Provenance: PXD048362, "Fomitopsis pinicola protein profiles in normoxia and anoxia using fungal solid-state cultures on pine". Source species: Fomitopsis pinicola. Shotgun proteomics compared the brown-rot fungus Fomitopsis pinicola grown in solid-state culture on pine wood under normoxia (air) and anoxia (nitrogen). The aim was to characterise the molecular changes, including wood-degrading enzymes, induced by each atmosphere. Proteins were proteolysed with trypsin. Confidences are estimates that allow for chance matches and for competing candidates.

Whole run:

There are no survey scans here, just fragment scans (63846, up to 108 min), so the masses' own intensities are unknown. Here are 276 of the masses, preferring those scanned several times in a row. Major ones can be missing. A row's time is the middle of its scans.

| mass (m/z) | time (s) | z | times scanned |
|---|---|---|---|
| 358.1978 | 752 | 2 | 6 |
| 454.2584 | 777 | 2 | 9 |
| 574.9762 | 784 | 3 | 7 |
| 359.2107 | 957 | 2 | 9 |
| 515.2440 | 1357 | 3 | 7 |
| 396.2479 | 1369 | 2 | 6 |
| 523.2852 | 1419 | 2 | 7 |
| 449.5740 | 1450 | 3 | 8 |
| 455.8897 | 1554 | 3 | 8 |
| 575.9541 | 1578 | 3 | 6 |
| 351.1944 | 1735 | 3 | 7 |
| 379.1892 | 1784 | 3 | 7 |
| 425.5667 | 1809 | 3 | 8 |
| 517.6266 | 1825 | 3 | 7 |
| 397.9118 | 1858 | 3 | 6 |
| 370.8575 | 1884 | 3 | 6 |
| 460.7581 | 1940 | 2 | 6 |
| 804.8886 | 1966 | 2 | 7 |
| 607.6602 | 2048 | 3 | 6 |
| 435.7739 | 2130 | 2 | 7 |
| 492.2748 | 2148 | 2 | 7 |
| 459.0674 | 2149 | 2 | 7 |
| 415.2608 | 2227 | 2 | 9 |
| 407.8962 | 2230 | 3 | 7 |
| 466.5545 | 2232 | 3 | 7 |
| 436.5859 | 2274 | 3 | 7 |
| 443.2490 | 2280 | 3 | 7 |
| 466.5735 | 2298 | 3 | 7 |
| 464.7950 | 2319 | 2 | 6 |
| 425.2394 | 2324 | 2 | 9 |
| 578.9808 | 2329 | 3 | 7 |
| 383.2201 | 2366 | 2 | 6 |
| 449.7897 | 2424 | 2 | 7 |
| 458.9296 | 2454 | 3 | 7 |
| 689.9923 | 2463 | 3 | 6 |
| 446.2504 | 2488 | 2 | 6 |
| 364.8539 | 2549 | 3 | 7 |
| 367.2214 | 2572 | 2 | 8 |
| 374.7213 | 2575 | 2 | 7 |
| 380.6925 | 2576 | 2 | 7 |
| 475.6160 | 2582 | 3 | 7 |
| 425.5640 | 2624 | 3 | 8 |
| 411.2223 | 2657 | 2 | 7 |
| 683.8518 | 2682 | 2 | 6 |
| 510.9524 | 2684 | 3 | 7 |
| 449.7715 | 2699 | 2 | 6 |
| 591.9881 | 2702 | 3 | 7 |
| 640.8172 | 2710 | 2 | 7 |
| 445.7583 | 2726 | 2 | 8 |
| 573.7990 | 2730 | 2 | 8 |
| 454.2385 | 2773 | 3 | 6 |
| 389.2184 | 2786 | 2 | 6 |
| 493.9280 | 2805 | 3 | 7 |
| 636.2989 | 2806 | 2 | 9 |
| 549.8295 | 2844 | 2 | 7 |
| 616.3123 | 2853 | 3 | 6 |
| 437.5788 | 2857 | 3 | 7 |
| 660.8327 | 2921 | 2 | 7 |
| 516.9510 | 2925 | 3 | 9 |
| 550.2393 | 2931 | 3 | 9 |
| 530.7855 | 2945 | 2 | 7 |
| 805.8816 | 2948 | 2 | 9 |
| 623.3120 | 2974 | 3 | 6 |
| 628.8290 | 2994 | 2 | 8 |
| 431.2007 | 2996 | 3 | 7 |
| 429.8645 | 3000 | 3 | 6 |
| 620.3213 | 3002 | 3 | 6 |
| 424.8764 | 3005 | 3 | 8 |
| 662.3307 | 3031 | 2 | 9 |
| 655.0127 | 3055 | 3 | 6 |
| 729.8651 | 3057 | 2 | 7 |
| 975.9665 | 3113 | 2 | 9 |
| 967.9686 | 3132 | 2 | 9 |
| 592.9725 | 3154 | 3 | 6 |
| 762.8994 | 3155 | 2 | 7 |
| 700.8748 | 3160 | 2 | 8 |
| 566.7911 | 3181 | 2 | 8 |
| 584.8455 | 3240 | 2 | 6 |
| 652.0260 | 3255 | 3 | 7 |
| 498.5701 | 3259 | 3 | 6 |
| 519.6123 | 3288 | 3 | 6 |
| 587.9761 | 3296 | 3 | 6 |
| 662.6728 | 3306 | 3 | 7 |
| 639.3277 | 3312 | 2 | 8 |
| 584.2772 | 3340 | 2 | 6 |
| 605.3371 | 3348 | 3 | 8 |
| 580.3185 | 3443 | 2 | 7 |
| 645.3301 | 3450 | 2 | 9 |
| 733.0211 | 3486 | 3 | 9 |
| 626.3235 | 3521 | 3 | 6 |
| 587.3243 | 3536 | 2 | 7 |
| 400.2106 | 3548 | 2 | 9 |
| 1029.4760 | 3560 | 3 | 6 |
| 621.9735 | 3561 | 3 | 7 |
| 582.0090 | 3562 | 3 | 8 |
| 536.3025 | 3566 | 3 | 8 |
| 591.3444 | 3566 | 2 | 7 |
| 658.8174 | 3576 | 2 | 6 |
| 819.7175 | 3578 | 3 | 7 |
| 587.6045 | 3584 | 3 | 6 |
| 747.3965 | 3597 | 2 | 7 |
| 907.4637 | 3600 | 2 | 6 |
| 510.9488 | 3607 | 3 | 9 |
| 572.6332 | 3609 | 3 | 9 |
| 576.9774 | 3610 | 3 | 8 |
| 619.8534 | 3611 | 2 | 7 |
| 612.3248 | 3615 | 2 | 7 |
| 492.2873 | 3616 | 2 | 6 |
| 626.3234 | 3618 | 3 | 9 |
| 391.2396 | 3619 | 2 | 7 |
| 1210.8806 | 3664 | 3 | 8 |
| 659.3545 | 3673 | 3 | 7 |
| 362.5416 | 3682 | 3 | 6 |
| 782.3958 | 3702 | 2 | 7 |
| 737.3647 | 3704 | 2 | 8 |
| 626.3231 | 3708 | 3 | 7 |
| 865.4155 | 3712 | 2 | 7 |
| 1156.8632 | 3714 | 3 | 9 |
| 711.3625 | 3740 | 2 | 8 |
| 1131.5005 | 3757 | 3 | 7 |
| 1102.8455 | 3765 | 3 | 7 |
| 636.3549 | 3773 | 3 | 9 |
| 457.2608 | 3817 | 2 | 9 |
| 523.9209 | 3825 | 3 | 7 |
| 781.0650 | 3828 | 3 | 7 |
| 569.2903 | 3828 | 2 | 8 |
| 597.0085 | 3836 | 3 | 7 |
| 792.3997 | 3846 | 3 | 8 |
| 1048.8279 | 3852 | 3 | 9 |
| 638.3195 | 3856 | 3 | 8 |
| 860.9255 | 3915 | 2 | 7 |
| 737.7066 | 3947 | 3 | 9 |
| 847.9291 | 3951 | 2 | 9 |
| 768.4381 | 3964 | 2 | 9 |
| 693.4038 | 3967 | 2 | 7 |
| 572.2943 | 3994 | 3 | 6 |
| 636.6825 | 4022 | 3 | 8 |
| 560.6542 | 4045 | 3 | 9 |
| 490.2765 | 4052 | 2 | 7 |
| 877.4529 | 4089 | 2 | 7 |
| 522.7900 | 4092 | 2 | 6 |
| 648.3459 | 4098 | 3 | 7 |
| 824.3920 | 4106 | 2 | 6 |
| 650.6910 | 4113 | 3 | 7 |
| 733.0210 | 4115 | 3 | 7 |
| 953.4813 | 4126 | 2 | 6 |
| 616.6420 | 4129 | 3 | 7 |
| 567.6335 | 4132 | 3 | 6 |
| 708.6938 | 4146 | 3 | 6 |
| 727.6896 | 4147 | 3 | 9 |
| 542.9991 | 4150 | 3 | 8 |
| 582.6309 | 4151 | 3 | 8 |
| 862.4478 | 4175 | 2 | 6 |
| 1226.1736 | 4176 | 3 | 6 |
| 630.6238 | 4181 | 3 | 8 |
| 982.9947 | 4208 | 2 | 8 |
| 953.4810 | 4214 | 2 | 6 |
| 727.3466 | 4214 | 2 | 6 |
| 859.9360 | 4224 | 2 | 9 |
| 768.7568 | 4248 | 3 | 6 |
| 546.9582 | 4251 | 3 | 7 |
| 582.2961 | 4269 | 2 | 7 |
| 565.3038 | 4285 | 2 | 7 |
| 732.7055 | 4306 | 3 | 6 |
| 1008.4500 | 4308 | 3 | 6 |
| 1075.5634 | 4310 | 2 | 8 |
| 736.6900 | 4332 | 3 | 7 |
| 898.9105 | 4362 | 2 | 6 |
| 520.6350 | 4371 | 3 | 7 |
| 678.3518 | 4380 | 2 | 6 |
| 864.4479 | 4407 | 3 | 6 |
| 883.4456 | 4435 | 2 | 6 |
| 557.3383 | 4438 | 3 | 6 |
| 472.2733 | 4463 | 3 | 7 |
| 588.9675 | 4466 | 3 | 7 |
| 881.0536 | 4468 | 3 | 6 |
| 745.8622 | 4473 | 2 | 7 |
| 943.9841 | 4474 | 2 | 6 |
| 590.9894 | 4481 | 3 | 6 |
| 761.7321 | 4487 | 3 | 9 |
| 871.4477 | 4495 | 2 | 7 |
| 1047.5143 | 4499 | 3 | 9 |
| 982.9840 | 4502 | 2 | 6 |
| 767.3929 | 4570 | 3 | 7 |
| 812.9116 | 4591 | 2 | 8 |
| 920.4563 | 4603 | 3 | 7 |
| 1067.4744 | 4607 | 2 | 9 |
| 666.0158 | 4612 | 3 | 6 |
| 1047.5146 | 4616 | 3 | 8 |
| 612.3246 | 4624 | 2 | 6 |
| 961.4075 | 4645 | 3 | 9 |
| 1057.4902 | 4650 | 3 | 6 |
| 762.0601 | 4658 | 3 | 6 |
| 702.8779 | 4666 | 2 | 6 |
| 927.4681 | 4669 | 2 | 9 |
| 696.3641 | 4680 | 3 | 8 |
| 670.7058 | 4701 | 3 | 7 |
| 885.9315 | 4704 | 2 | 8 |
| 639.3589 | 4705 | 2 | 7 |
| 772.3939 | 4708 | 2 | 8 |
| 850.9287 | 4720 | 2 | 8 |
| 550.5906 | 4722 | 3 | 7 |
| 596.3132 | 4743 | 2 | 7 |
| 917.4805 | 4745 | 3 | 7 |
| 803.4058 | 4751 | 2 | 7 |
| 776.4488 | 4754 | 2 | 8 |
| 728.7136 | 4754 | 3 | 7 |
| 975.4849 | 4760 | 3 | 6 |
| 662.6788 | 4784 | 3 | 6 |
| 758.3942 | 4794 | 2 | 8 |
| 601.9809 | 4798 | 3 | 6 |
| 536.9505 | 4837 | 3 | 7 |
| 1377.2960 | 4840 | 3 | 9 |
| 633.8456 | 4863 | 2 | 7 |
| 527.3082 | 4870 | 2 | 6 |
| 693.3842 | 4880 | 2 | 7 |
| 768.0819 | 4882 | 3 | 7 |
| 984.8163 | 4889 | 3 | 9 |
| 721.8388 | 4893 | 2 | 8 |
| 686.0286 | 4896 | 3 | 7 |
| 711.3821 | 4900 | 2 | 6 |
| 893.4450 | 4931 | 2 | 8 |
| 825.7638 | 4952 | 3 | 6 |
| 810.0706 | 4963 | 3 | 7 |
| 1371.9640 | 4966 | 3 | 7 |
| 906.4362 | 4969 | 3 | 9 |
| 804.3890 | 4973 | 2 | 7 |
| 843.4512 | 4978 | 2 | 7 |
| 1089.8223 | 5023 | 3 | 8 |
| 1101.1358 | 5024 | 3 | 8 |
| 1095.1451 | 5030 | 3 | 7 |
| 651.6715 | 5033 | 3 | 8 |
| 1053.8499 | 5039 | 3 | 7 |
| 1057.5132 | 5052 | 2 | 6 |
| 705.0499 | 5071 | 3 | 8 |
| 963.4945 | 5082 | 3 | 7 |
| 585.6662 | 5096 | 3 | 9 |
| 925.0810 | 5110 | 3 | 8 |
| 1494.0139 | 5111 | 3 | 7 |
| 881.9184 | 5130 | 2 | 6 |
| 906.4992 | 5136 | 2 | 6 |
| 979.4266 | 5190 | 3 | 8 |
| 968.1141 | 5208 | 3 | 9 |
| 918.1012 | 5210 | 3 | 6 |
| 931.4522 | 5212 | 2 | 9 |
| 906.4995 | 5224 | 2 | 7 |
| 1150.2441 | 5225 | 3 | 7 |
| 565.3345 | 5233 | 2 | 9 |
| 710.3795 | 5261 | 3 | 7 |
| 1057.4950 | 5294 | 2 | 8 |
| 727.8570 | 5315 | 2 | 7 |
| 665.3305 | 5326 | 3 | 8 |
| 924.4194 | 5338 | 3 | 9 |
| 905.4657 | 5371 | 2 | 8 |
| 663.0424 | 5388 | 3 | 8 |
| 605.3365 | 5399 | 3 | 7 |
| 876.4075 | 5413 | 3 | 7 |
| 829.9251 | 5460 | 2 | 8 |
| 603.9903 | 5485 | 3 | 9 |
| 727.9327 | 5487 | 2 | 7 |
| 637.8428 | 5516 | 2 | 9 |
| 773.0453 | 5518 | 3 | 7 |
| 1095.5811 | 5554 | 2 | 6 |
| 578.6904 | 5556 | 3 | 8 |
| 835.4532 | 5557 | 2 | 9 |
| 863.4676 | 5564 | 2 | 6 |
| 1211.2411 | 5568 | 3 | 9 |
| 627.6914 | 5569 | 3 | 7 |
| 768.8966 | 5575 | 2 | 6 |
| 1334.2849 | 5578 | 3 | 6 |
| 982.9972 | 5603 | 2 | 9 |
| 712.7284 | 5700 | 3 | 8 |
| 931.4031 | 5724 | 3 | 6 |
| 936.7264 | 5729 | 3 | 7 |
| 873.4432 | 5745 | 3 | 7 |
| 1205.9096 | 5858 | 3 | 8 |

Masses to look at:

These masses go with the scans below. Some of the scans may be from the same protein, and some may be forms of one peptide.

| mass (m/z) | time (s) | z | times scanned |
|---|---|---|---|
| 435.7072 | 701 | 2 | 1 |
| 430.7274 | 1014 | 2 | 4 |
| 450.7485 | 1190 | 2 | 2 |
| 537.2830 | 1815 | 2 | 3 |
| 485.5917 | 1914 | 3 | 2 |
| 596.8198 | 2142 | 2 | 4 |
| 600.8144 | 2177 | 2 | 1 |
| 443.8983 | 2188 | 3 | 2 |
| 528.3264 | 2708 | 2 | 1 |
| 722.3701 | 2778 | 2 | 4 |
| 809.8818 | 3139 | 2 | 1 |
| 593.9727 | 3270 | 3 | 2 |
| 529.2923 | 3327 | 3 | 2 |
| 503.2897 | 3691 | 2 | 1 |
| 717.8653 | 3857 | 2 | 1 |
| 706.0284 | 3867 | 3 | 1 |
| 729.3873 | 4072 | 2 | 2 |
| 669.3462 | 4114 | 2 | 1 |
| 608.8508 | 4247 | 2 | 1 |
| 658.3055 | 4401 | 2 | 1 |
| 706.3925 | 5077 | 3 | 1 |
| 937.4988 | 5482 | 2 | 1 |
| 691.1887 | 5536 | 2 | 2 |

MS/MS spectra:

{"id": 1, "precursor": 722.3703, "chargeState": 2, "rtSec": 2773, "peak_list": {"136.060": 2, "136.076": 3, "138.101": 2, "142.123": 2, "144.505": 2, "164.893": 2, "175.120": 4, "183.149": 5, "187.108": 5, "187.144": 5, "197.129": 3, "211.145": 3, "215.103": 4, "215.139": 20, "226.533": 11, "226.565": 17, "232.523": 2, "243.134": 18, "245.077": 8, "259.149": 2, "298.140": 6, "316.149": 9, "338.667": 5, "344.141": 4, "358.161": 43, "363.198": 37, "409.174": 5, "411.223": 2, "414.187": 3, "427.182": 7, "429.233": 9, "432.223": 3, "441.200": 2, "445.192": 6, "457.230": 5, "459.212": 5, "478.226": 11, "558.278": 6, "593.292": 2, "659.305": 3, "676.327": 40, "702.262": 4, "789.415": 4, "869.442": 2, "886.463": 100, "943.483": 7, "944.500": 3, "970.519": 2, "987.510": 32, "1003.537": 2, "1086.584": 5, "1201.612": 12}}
Fragment assignments: y8 = 886.463; b3 = 358.161; y6 = 676.327; y3 = 363.198; y9 = 987.510; a2 = 215.139; b2 = 243.134; y11 = 1201.612; y4 = 478.226; internal DVT = 316.149; a4 = 429.233; internal ED = 245.077; internal DVT-H2O = 298.140; internal EDVT = 445.192; b5 = 558.278; internal DV-CO = 187.108; internal PI-CO = 183.149; b4 = 457.230; y6 2+ = 338.667; y10 = 1086.584; y7 = 789.415; y1 = 175.120; internal DV = 215.103; y6-NH3 = 659.305; internal PI = 211.145; y8-NH3 = 869.442
Proposed sequence: IEDVTPIPTDSTR
ID confidence: near certain
Competing matches: none close

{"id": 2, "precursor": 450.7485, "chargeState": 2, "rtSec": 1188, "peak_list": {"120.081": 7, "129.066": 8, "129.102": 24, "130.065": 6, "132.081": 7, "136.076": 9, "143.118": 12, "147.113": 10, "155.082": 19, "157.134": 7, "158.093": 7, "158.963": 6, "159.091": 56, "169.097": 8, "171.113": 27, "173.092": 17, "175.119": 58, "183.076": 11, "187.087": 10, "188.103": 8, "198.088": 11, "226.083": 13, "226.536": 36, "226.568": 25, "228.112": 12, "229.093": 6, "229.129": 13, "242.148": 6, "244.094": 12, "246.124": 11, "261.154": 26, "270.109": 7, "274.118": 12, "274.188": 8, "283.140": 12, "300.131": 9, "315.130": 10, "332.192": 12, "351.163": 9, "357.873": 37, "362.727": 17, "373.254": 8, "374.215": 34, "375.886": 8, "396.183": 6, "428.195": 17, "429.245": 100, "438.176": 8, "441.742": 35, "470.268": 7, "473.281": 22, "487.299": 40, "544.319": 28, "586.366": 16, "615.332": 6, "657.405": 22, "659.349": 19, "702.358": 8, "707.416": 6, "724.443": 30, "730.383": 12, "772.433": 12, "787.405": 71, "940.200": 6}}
Fragment assignments: y1 = 175.119; y4 = 487.299; prec-H2O 2+ = 441.742; y6 = 657.405; y5 = 586.366; b2-H2O = 226.083; y7 = 772.433; b2 = 244.094; b3 = 315.130; y3 = 373.254; y2 = 274.188; y1-NH3 = 158.093; y4-NH3 = 470.268; b4-H2O = 396.183
Proposed sequence: QDAVNVVR
ID confidence: near certain
Competing matches: none close

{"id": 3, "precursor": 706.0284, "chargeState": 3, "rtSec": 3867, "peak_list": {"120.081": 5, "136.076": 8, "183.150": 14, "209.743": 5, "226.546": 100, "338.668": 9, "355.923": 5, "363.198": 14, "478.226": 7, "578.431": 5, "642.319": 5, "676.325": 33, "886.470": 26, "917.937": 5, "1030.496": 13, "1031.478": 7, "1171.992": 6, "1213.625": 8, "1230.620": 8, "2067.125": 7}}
Relative to scan 1, this peptide measures about 672.34 Da heavier. The peaks in common include scan 1's y3, y4, y6, y6 2+ and y8. Shifted by that mass: that scan's b3 to 1030.496 (b10 here), b5 to 1230.620 (b12 here).
Fragment assignments: y6 = 676.325; y8 = 886.470; y3 = 363.198; b10 = 1030.496; y6 2+ = 338.668; b12 = 1230.620; y4 = 478.226
Proposed sequence: AGMSIGRIEDVTPIPTDSTR
ID confidence: very likely
Competing matches: none close

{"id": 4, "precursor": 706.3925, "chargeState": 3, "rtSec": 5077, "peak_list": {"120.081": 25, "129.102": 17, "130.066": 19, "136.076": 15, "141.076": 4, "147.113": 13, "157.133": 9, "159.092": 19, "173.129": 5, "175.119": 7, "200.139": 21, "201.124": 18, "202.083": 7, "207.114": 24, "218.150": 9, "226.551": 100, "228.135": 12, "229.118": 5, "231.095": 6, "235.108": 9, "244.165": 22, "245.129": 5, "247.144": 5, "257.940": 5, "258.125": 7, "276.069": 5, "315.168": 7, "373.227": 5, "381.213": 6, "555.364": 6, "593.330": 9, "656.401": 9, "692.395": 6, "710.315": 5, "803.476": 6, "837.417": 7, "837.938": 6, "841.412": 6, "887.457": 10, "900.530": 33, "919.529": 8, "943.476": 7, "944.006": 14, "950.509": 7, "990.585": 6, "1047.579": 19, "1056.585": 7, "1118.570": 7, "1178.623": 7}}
Fragment assignments: y8 = 900.530; Imm-F = 120.081; y6 = 656.401; y1 = 175.119; b10 = 1118.570; y7 = 803.476; y5 = 555.364; b2 = 231.095
Proposed sequence: TEESSIKPFVVPFTGPLIR
ID confidence: very likely
Competing matches: none close
Further peaks fit a co-eluting peptide: SFMGANIVVEFAK (2+), giving y1 = 147.113; y2 = 218.150; b2 = 235.108; y5 = 593.330; y6 = 692.395; y8 = 919.529; y10 = 1047.579; y11 = 1178.623

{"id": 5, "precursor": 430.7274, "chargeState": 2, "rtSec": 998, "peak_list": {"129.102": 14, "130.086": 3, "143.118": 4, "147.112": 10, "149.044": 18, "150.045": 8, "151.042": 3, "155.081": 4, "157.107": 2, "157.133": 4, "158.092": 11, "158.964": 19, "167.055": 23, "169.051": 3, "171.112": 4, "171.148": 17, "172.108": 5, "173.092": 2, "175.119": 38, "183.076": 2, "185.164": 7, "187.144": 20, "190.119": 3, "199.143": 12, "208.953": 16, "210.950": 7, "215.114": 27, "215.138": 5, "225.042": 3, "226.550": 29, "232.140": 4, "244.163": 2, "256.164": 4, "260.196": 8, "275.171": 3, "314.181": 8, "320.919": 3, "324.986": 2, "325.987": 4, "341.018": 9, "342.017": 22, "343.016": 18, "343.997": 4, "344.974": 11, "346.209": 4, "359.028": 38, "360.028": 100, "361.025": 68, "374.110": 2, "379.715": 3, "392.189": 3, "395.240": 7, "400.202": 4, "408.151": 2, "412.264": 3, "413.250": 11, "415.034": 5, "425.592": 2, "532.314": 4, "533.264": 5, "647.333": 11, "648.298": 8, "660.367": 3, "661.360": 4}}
Fragment assignments: y1 = 175.119; y2-NH3 = 215.114; y1-NH3 = 158.092; y3-NH3 = 314.181; y2 = 232.140; y6 = 660.367; b2-H2O = 183.076; a2 = 173.092; y1-H2O = 157.107
Proposed sequence: EAVETVGR
ID confidence: very likely
Competing matches: none close

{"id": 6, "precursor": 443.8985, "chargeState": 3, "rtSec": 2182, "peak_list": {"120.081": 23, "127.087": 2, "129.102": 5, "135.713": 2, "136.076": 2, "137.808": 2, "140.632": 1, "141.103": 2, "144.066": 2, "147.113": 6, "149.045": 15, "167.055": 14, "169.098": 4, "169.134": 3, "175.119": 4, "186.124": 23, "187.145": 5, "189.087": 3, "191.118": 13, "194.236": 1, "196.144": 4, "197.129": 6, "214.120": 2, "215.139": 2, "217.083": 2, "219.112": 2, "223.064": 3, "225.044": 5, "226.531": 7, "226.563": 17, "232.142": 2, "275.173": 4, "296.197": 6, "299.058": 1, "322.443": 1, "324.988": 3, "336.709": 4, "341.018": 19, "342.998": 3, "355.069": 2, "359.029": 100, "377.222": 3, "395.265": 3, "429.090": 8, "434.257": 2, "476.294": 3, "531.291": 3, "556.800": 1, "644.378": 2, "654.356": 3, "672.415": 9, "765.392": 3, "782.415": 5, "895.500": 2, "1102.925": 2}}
Fragment assignments: Imm-F = 120.081; a2 = 191.118; y1 = 147.113; y7 = 782.415; y1-H2O = 129.102; y3 = 275.173; y6 = 654.356; y7-NH3 = 765.392; b2 = 219.112; y8 = 895.500
Proposed sequence: AFDTLQEHIGAK
ID confidence: near certain
Competing matches: none close

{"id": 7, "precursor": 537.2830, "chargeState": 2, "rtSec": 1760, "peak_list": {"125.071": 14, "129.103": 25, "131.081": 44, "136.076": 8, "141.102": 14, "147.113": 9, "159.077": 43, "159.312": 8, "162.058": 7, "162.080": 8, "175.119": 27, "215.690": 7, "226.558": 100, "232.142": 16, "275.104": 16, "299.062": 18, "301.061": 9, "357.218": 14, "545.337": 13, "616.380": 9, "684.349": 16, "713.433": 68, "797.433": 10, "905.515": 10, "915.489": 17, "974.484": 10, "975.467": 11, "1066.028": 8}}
Fragment assignments: y7 = 713.433; a2 = 131.081; b2 = 159.077; y1 = 175.119; y9 = 915.489; y7 2+ = 357.218; y5 = 545.337; y6 = 616.380
Proposed sequence: SASDPASLAVR
ID confidence: near certain
Competing matches: none close

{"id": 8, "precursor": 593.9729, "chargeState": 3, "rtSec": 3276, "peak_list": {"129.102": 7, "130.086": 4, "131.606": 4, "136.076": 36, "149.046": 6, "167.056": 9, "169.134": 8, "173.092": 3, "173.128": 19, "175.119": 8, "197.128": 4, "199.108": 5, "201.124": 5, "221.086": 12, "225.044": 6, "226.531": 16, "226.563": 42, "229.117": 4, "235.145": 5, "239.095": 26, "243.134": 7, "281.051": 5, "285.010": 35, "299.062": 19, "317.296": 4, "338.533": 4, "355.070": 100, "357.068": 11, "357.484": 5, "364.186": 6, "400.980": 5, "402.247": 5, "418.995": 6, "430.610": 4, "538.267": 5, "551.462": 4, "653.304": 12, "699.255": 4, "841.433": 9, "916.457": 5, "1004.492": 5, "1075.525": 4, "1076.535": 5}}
Fragment assignments: Imm-Y = 136.076; a2 = 173.128; y8 = 841.433; y1 = 175.119; b3 = 364.186; y10 2+ = 538.267; y3 = 402.247; b2 = 201.124; y10 M+1 = 1076.535; y9 = 1004.492; y10 = 1075.525
Proposed sequence: SLYVIEAYGTGSHLNR
ID confidence: very likely
Competing matches: none close

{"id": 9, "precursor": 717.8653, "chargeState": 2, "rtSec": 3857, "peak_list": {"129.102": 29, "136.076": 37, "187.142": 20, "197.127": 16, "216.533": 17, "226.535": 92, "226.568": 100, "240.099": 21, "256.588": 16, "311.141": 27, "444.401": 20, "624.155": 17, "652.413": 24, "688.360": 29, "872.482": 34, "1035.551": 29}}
Fragment assignments: Imm-Y = 136.076; y8 = 872.482; y9 = 1035.551; y6 = 688.360; b3-H2O = 311.141; b2-H2O = 240.099
Proposed sequence: EQAAYAIGDLVER
ID confidence: very likely
Competing matches: none close

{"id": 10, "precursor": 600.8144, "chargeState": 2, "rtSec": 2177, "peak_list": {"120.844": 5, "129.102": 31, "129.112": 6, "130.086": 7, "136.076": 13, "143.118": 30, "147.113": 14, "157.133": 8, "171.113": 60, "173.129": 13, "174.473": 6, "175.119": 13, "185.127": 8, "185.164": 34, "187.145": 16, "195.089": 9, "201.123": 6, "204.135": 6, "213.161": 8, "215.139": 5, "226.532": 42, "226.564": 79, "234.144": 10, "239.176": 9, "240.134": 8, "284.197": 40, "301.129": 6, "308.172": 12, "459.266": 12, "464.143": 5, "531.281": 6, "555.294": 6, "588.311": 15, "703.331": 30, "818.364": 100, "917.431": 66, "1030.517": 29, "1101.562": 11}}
Fragment assignments: y7 = 818.364; y8 = 917.431; b2 = 171.113; b3 = 284.197; internal LV-CO = 185.164; a2 = 143.118; y6 = 703.331; y9 = 1030.517; y5 = 588.311; y1 = 175.119; y4 = 459.266; y10 = 1101.562; internal LV = 213.161; internal AL = 185.127; internal AL-CO = 157.133; Imm-R = 129.112
Proposed sequence: VALVDDEANVR
ID confidence: near certain
Competing matches: none close

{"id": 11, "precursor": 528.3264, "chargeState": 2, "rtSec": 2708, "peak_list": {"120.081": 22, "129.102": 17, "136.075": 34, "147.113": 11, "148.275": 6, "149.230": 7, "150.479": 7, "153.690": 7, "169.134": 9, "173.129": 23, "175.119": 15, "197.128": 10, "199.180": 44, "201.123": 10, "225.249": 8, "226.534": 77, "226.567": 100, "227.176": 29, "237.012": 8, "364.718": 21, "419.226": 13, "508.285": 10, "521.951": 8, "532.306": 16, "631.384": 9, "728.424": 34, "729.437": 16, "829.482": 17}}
Fragment assignments: a2 = 199.180; y7 = 728.424; b2 = 227.176; y7 2+ = 364.718; y1-H2O = 129.102; y8 = 829.482; y5 = 532.306; y4 = 419.226; y1 = 147.113; y2-NH3 = 201.123; y6 = 631.384
Proposed sequence: LLTPVLNSAK
ID confidence: near certain
Competing matches: none close

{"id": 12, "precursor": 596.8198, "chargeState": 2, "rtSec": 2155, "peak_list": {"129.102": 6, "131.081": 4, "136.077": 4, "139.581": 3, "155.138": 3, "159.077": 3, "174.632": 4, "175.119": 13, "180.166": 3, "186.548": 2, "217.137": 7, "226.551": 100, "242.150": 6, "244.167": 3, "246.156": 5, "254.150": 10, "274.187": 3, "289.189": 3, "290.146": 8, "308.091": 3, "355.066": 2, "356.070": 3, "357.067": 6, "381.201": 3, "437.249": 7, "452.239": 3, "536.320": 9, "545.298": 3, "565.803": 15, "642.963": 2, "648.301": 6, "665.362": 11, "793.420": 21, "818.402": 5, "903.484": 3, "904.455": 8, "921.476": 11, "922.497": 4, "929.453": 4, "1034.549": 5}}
Fragment assignments: y6 = 793.420; y1 = 175.119; y5 = 665.362; y7 = 921.476; b3-H2O = 254.150; y4 = 536.320; y7-NH3 = 904.455; y3 = 437.249; y8 = 1034.549; a2 = 131.081; Imm-Y = 136.077; y2 = 274.187; b2 = 159.077; y7-H2O 2+ = 452.239; a3 = 244.167
Proposed sequence: GTLQQEVYVR
ID confidence: near certain
Competing matches: none close

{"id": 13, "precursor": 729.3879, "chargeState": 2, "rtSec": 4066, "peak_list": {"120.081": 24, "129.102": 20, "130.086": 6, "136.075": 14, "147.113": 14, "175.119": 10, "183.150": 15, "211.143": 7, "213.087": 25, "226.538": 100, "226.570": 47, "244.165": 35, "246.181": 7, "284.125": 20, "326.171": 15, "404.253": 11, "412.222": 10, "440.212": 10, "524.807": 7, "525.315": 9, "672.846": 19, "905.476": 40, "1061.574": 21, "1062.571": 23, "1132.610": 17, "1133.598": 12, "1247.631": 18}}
Fragment assignments: y9 = 905.476; y11 M+1 = 1062.571; y11 = 1061.574; y1-H2O = 129.102; internal PDA = 284.125; y14 2+ = 672.846; y13 = 1247.631; y12 = 1132.610; b3 = 326.171; a2 = 183.150; y1 = 147.113; y4 = 404.253; internal PDAGV = 440.212; b2 = 211.143; y2 = 246.181; y1-NH3 = 130.086
Proposed sequence: LPDAGVGDMVVASVK
ID confidence: near certain
Competing matches: none close

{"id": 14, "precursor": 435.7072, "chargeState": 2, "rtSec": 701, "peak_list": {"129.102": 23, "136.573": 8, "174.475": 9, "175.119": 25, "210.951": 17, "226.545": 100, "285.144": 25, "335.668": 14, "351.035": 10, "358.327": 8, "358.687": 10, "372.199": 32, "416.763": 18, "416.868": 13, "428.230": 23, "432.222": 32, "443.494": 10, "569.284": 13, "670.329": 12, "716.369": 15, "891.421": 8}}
Fragment assignments: y4 = 432.222; y1 = 175.119; y5 2+ = 285.144; y6 2+ = 335.668; y5 = 569.284; y6 = 670.329
Proposed sequence: EATHDAAR
ID confidence: very likely
Competing matches: none close

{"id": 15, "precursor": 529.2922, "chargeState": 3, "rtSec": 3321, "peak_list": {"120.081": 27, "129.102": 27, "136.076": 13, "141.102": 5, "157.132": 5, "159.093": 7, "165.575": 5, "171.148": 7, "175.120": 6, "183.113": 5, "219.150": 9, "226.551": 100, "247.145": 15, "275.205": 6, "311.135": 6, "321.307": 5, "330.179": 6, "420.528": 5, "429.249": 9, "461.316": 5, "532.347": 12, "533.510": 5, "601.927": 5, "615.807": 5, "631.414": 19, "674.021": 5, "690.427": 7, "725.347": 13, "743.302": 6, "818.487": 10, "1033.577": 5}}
Compared with scan 13, the neutral mass is about 128.09 Da heavier. Shifted by that mass: that scan's y1 to 275.205 (y2 here), y4 to 532.347 (y5 here), y9 to 1033.577 (y10 here).
Fragment assignments: y1-H2O = 129.102; y6 = 631.414; b8 = 725.347; y5 = 532.347; y2 = 275.205; y4 = 461.316; y10 = 1033.577
Proposed sequence: LPDAGVGDMVVASVKK
ID confidence: very likely
Competing matches: none close

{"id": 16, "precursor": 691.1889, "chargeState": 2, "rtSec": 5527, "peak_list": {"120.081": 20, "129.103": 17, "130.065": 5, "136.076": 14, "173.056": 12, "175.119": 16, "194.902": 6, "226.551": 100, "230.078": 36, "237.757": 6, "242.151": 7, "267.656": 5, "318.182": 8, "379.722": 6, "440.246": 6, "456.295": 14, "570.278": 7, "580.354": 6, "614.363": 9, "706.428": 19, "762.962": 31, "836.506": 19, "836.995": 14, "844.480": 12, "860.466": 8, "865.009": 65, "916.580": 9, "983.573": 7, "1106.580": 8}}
Fragment assignments: no ion series assigned
Proposed sequence: not identified

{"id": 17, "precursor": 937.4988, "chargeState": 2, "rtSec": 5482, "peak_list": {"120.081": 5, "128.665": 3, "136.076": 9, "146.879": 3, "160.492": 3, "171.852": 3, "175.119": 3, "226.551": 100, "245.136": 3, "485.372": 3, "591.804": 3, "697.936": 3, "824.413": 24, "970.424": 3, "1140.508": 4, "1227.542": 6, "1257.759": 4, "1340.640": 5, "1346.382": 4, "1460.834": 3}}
Fragment assignments: y15 2+ = 824.413; Imm-Y = 136.076; y11 = 1227.542; y12 = 1340.640; y10 = 1140.508; y8 = 970.424; y1 = 175.119
Proposed sequence: IIPPILSGLSDSEDYVR
ID confidence: very likely
Competing matches: none close

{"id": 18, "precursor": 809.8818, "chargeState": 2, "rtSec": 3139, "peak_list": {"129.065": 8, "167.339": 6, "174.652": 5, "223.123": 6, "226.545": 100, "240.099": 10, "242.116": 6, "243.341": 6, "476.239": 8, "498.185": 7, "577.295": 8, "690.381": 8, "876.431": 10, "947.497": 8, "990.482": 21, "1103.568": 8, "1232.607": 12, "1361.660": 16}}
Fragment assignments: y9 = 990.482; y12 = 1361.660; y11 = 1232.607; b2-H2O = 240.099; y8 = 876.431; y10 = 1103.568; y4 = 476.239; y5 = 577.295; y6 = 690.381; b4-H2O = 498.185
Proposed sequence: EQEELNDAITEATR
ID confidence: near certain
Competing matches: none close

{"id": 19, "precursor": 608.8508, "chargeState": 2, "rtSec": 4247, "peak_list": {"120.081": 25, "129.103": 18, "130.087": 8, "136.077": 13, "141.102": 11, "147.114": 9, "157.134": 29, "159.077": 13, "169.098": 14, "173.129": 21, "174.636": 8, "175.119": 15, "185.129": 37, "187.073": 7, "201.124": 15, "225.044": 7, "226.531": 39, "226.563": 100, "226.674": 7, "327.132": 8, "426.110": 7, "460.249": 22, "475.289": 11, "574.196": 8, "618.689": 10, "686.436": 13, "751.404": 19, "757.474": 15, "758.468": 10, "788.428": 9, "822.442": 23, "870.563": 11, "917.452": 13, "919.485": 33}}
Fragment assignments: b2 = 185.129; y8 = 919.485; a2 = 157.134; Imm-F = 120.081; y7 = 822.442; y8 2+ = 460.249; y6 = 751.404; y1-H2O = 129.103; y4 = 475.289; y1 = 147.114; y1-NH3 = 130.087
Proposed sequence: ALLPAFETNLK
ID confidence: near certain
Competing matches: none close

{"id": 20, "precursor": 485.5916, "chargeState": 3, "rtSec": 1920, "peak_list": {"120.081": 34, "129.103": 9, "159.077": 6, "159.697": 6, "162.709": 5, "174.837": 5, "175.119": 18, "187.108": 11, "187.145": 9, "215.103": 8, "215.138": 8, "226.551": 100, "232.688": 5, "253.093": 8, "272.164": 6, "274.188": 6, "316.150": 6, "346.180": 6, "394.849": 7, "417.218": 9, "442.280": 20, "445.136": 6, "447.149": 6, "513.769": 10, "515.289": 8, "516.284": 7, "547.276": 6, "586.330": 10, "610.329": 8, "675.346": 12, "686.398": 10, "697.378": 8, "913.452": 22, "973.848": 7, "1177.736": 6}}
Fragment assignments: y8 = 913.452; y1 = 175.119; y9 2+ = 513.769; a2 = 187.145; b2 = 215.138; y6 = 697.378; y2 = 274.188
Proposed sequence: LTDVLTDSHAQVR
ID confidence: near certain
Competing matches: none close

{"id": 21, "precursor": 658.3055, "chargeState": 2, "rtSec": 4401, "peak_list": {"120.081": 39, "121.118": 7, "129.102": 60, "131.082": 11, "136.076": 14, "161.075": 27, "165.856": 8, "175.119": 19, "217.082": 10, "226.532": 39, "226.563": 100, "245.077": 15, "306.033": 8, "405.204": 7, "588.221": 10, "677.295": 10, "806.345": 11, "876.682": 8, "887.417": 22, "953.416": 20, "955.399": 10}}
Fragment assignments: no ion series assigned
Proposed sequence: not identified

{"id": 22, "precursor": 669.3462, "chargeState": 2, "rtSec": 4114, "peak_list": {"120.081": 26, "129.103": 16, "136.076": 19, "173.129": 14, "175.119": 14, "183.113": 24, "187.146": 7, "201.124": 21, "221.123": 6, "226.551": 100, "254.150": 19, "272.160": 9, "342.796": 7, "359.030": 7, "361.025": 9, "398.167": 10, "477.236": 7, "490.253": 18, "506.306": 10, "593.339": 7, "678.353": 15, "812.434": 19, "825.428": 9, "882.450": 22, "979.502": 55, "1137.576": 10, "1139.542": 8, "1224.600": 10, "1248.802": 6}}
Fragment assignments: y9 = 979.502; Imm-F = 120.081; b2-H2O = 183.113; y8 = 882.450; b2 = 201.124; b3-H2O = 254.150; y9 2+ = 490.253; y6 = 678.353; y1 = 175.119; a2 = 173.129; y12 = 1224.600; y4 = 506.306; y11 = 1137.576; b3 = 272.160; y7 = 825.428
Proposed sequence: ISASPGFGDFIAR
ID confidence: near certain
Competing matches: none close

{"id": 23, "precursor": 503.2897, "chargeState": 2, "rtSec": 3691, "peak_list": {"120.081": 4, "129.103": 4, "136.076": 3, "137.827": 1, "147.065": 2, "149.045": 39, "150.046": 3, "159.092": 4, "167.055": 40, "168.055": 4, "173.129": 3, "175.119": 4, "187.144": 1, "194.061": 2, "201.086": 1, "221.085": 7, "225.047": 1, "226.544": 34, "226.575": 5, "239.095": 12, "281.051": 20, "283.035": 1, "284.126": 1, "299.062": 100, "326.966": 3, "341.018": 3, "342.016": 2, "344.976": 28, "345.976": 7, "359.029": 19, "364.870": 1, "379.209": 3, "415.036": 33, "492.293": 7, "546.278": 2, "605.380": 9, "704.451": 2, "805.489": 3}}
Fragment assignments: y5 = 605.380; y4 = 492.293; Imm-F = 120.081; y1 = 175.119; y3 = 379.209; y7 = 805.489; y6 = 704.451; b2 = 201.086; b3-H2O = 284.126
Proposed sequence: EATVILFGR
ID confidence: very likely
Competing matches: none close

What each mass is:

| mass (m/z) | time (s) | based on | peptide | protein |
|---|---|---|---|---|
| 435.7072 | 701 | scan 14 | EATHDAAR | TOG domain-containing protein (S8DZQ3) |
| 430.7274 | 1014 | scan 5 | EAVETVGR | TOG domain-containing protein (S8DZQ3) |
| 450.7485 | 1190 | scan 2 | QDAVNVVR | TOG domain-containing protein (S8DZQ3) |
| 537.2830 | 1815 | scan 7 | SASDPASLAVR | TOG domain-containing protein (S8DZQ3) |
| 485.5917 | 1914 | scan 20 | LTDVLTDSHAQVR | TOG domain-containing protein (S8DZQ3) |
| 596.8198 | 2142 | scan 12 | GTLQQEVYVR | TOG domain-containing protein (S8DZQ3) |
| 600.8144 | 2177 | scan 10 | VALVDDEANVR | TOG domain-containing protein (S8DZQ3) |
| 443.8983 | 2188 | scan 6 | AFDTLQEHIGAK | TOG domain-containing protein (S8DZQ3) |
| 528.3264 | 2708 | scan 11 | LLTPVLNSAK | TOG domain-containing protein (S8DZQ3) |
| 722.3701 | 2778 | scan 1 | IEDVTPIPTDSTR | 40S ribosomal protein S14 (S8EPB6) |
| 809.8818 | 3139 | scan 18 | EQEELNDAITEATR | TOG domain-containing protein (S8DZQ3) |
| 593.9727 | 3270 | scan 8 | SLYVIEAYGTGSHLNR | 60S ribosomal protein L17/L23 (A0A165M4W4) |
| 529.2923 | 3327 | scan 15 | LPDAGVGDMVVASVKK | 60S ribosomal protein L17/L23 (A0A165M4W4) |
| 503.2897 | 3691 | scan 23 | EATVILFGR | TOG domain-containing protein (S8DZQ3) |
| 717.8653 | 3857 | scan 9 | EQAAYAIGDLVER | TOG domain-containing protein (S8DZQ3) |
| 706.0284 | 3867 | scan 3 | AGMSIGRIEDVTPIPTDSTR | 40S ribosomal protein S14 (S8EPB6) |
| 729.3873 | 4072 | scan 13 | LPDAGVGDMVVASVK | 60S ribosomal protein L17/L23 (A0A165M4W4) |
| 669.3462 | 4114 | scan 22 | ISASPGFGDFIAR | TOG domain-containing protein (S8DZQ3) |
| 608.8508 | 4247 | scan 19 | ALLPAFETNLK | TOG domain-containing protein (S8DZQ3) |
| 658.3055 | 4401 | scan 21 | not assigned | - |
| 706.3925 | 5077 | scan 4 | TEESSIKPFVVPFTGPLIR | TOG domain-containing protein (S8DZQ3) |
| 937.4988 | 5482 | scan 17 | IIPPILSGLSDSEDYVR | TOG domain-containing protein (S8DZQ3) |
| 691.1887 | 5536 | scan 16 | not assigned | - |

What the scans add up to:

- Scans 1 and 3: 2 peptides of 40S ribosomal protein S14 (FOMPIDRAFT_1021662, S8EPB6, Fomitopsis schrenkii). These scans cover residues 122-141 of its 151 residues.
- Scans 2, 4, 5, 6, 7, 9, 10, 11, 12, 14, 17, 18, 19, 20, 22 and 23: 16 peptides of TOG domain-containing protein (FOMPIDRAFT_128315, S8DZQ3, Fomitopsis schrenkii). These scans cover residues 104-111, 363-372, 528-538, 565-577, 1129-1138, 1351-1359, 1511-1518, 1577-1589, 1809-1825, 1926-1933, 2044-2054, 2060-2071, 2163-2176, 2317-2348 and 2393-2403 of its 2588 residues.
- Scans 8, 13 and 15: 3 peptides of 60S ribosomal protein L17/L23 (DAEQUDRAFT_814399, A0A165M4W4, Daedalea quercina). These scans cover residues 35-66 of its 139 residues.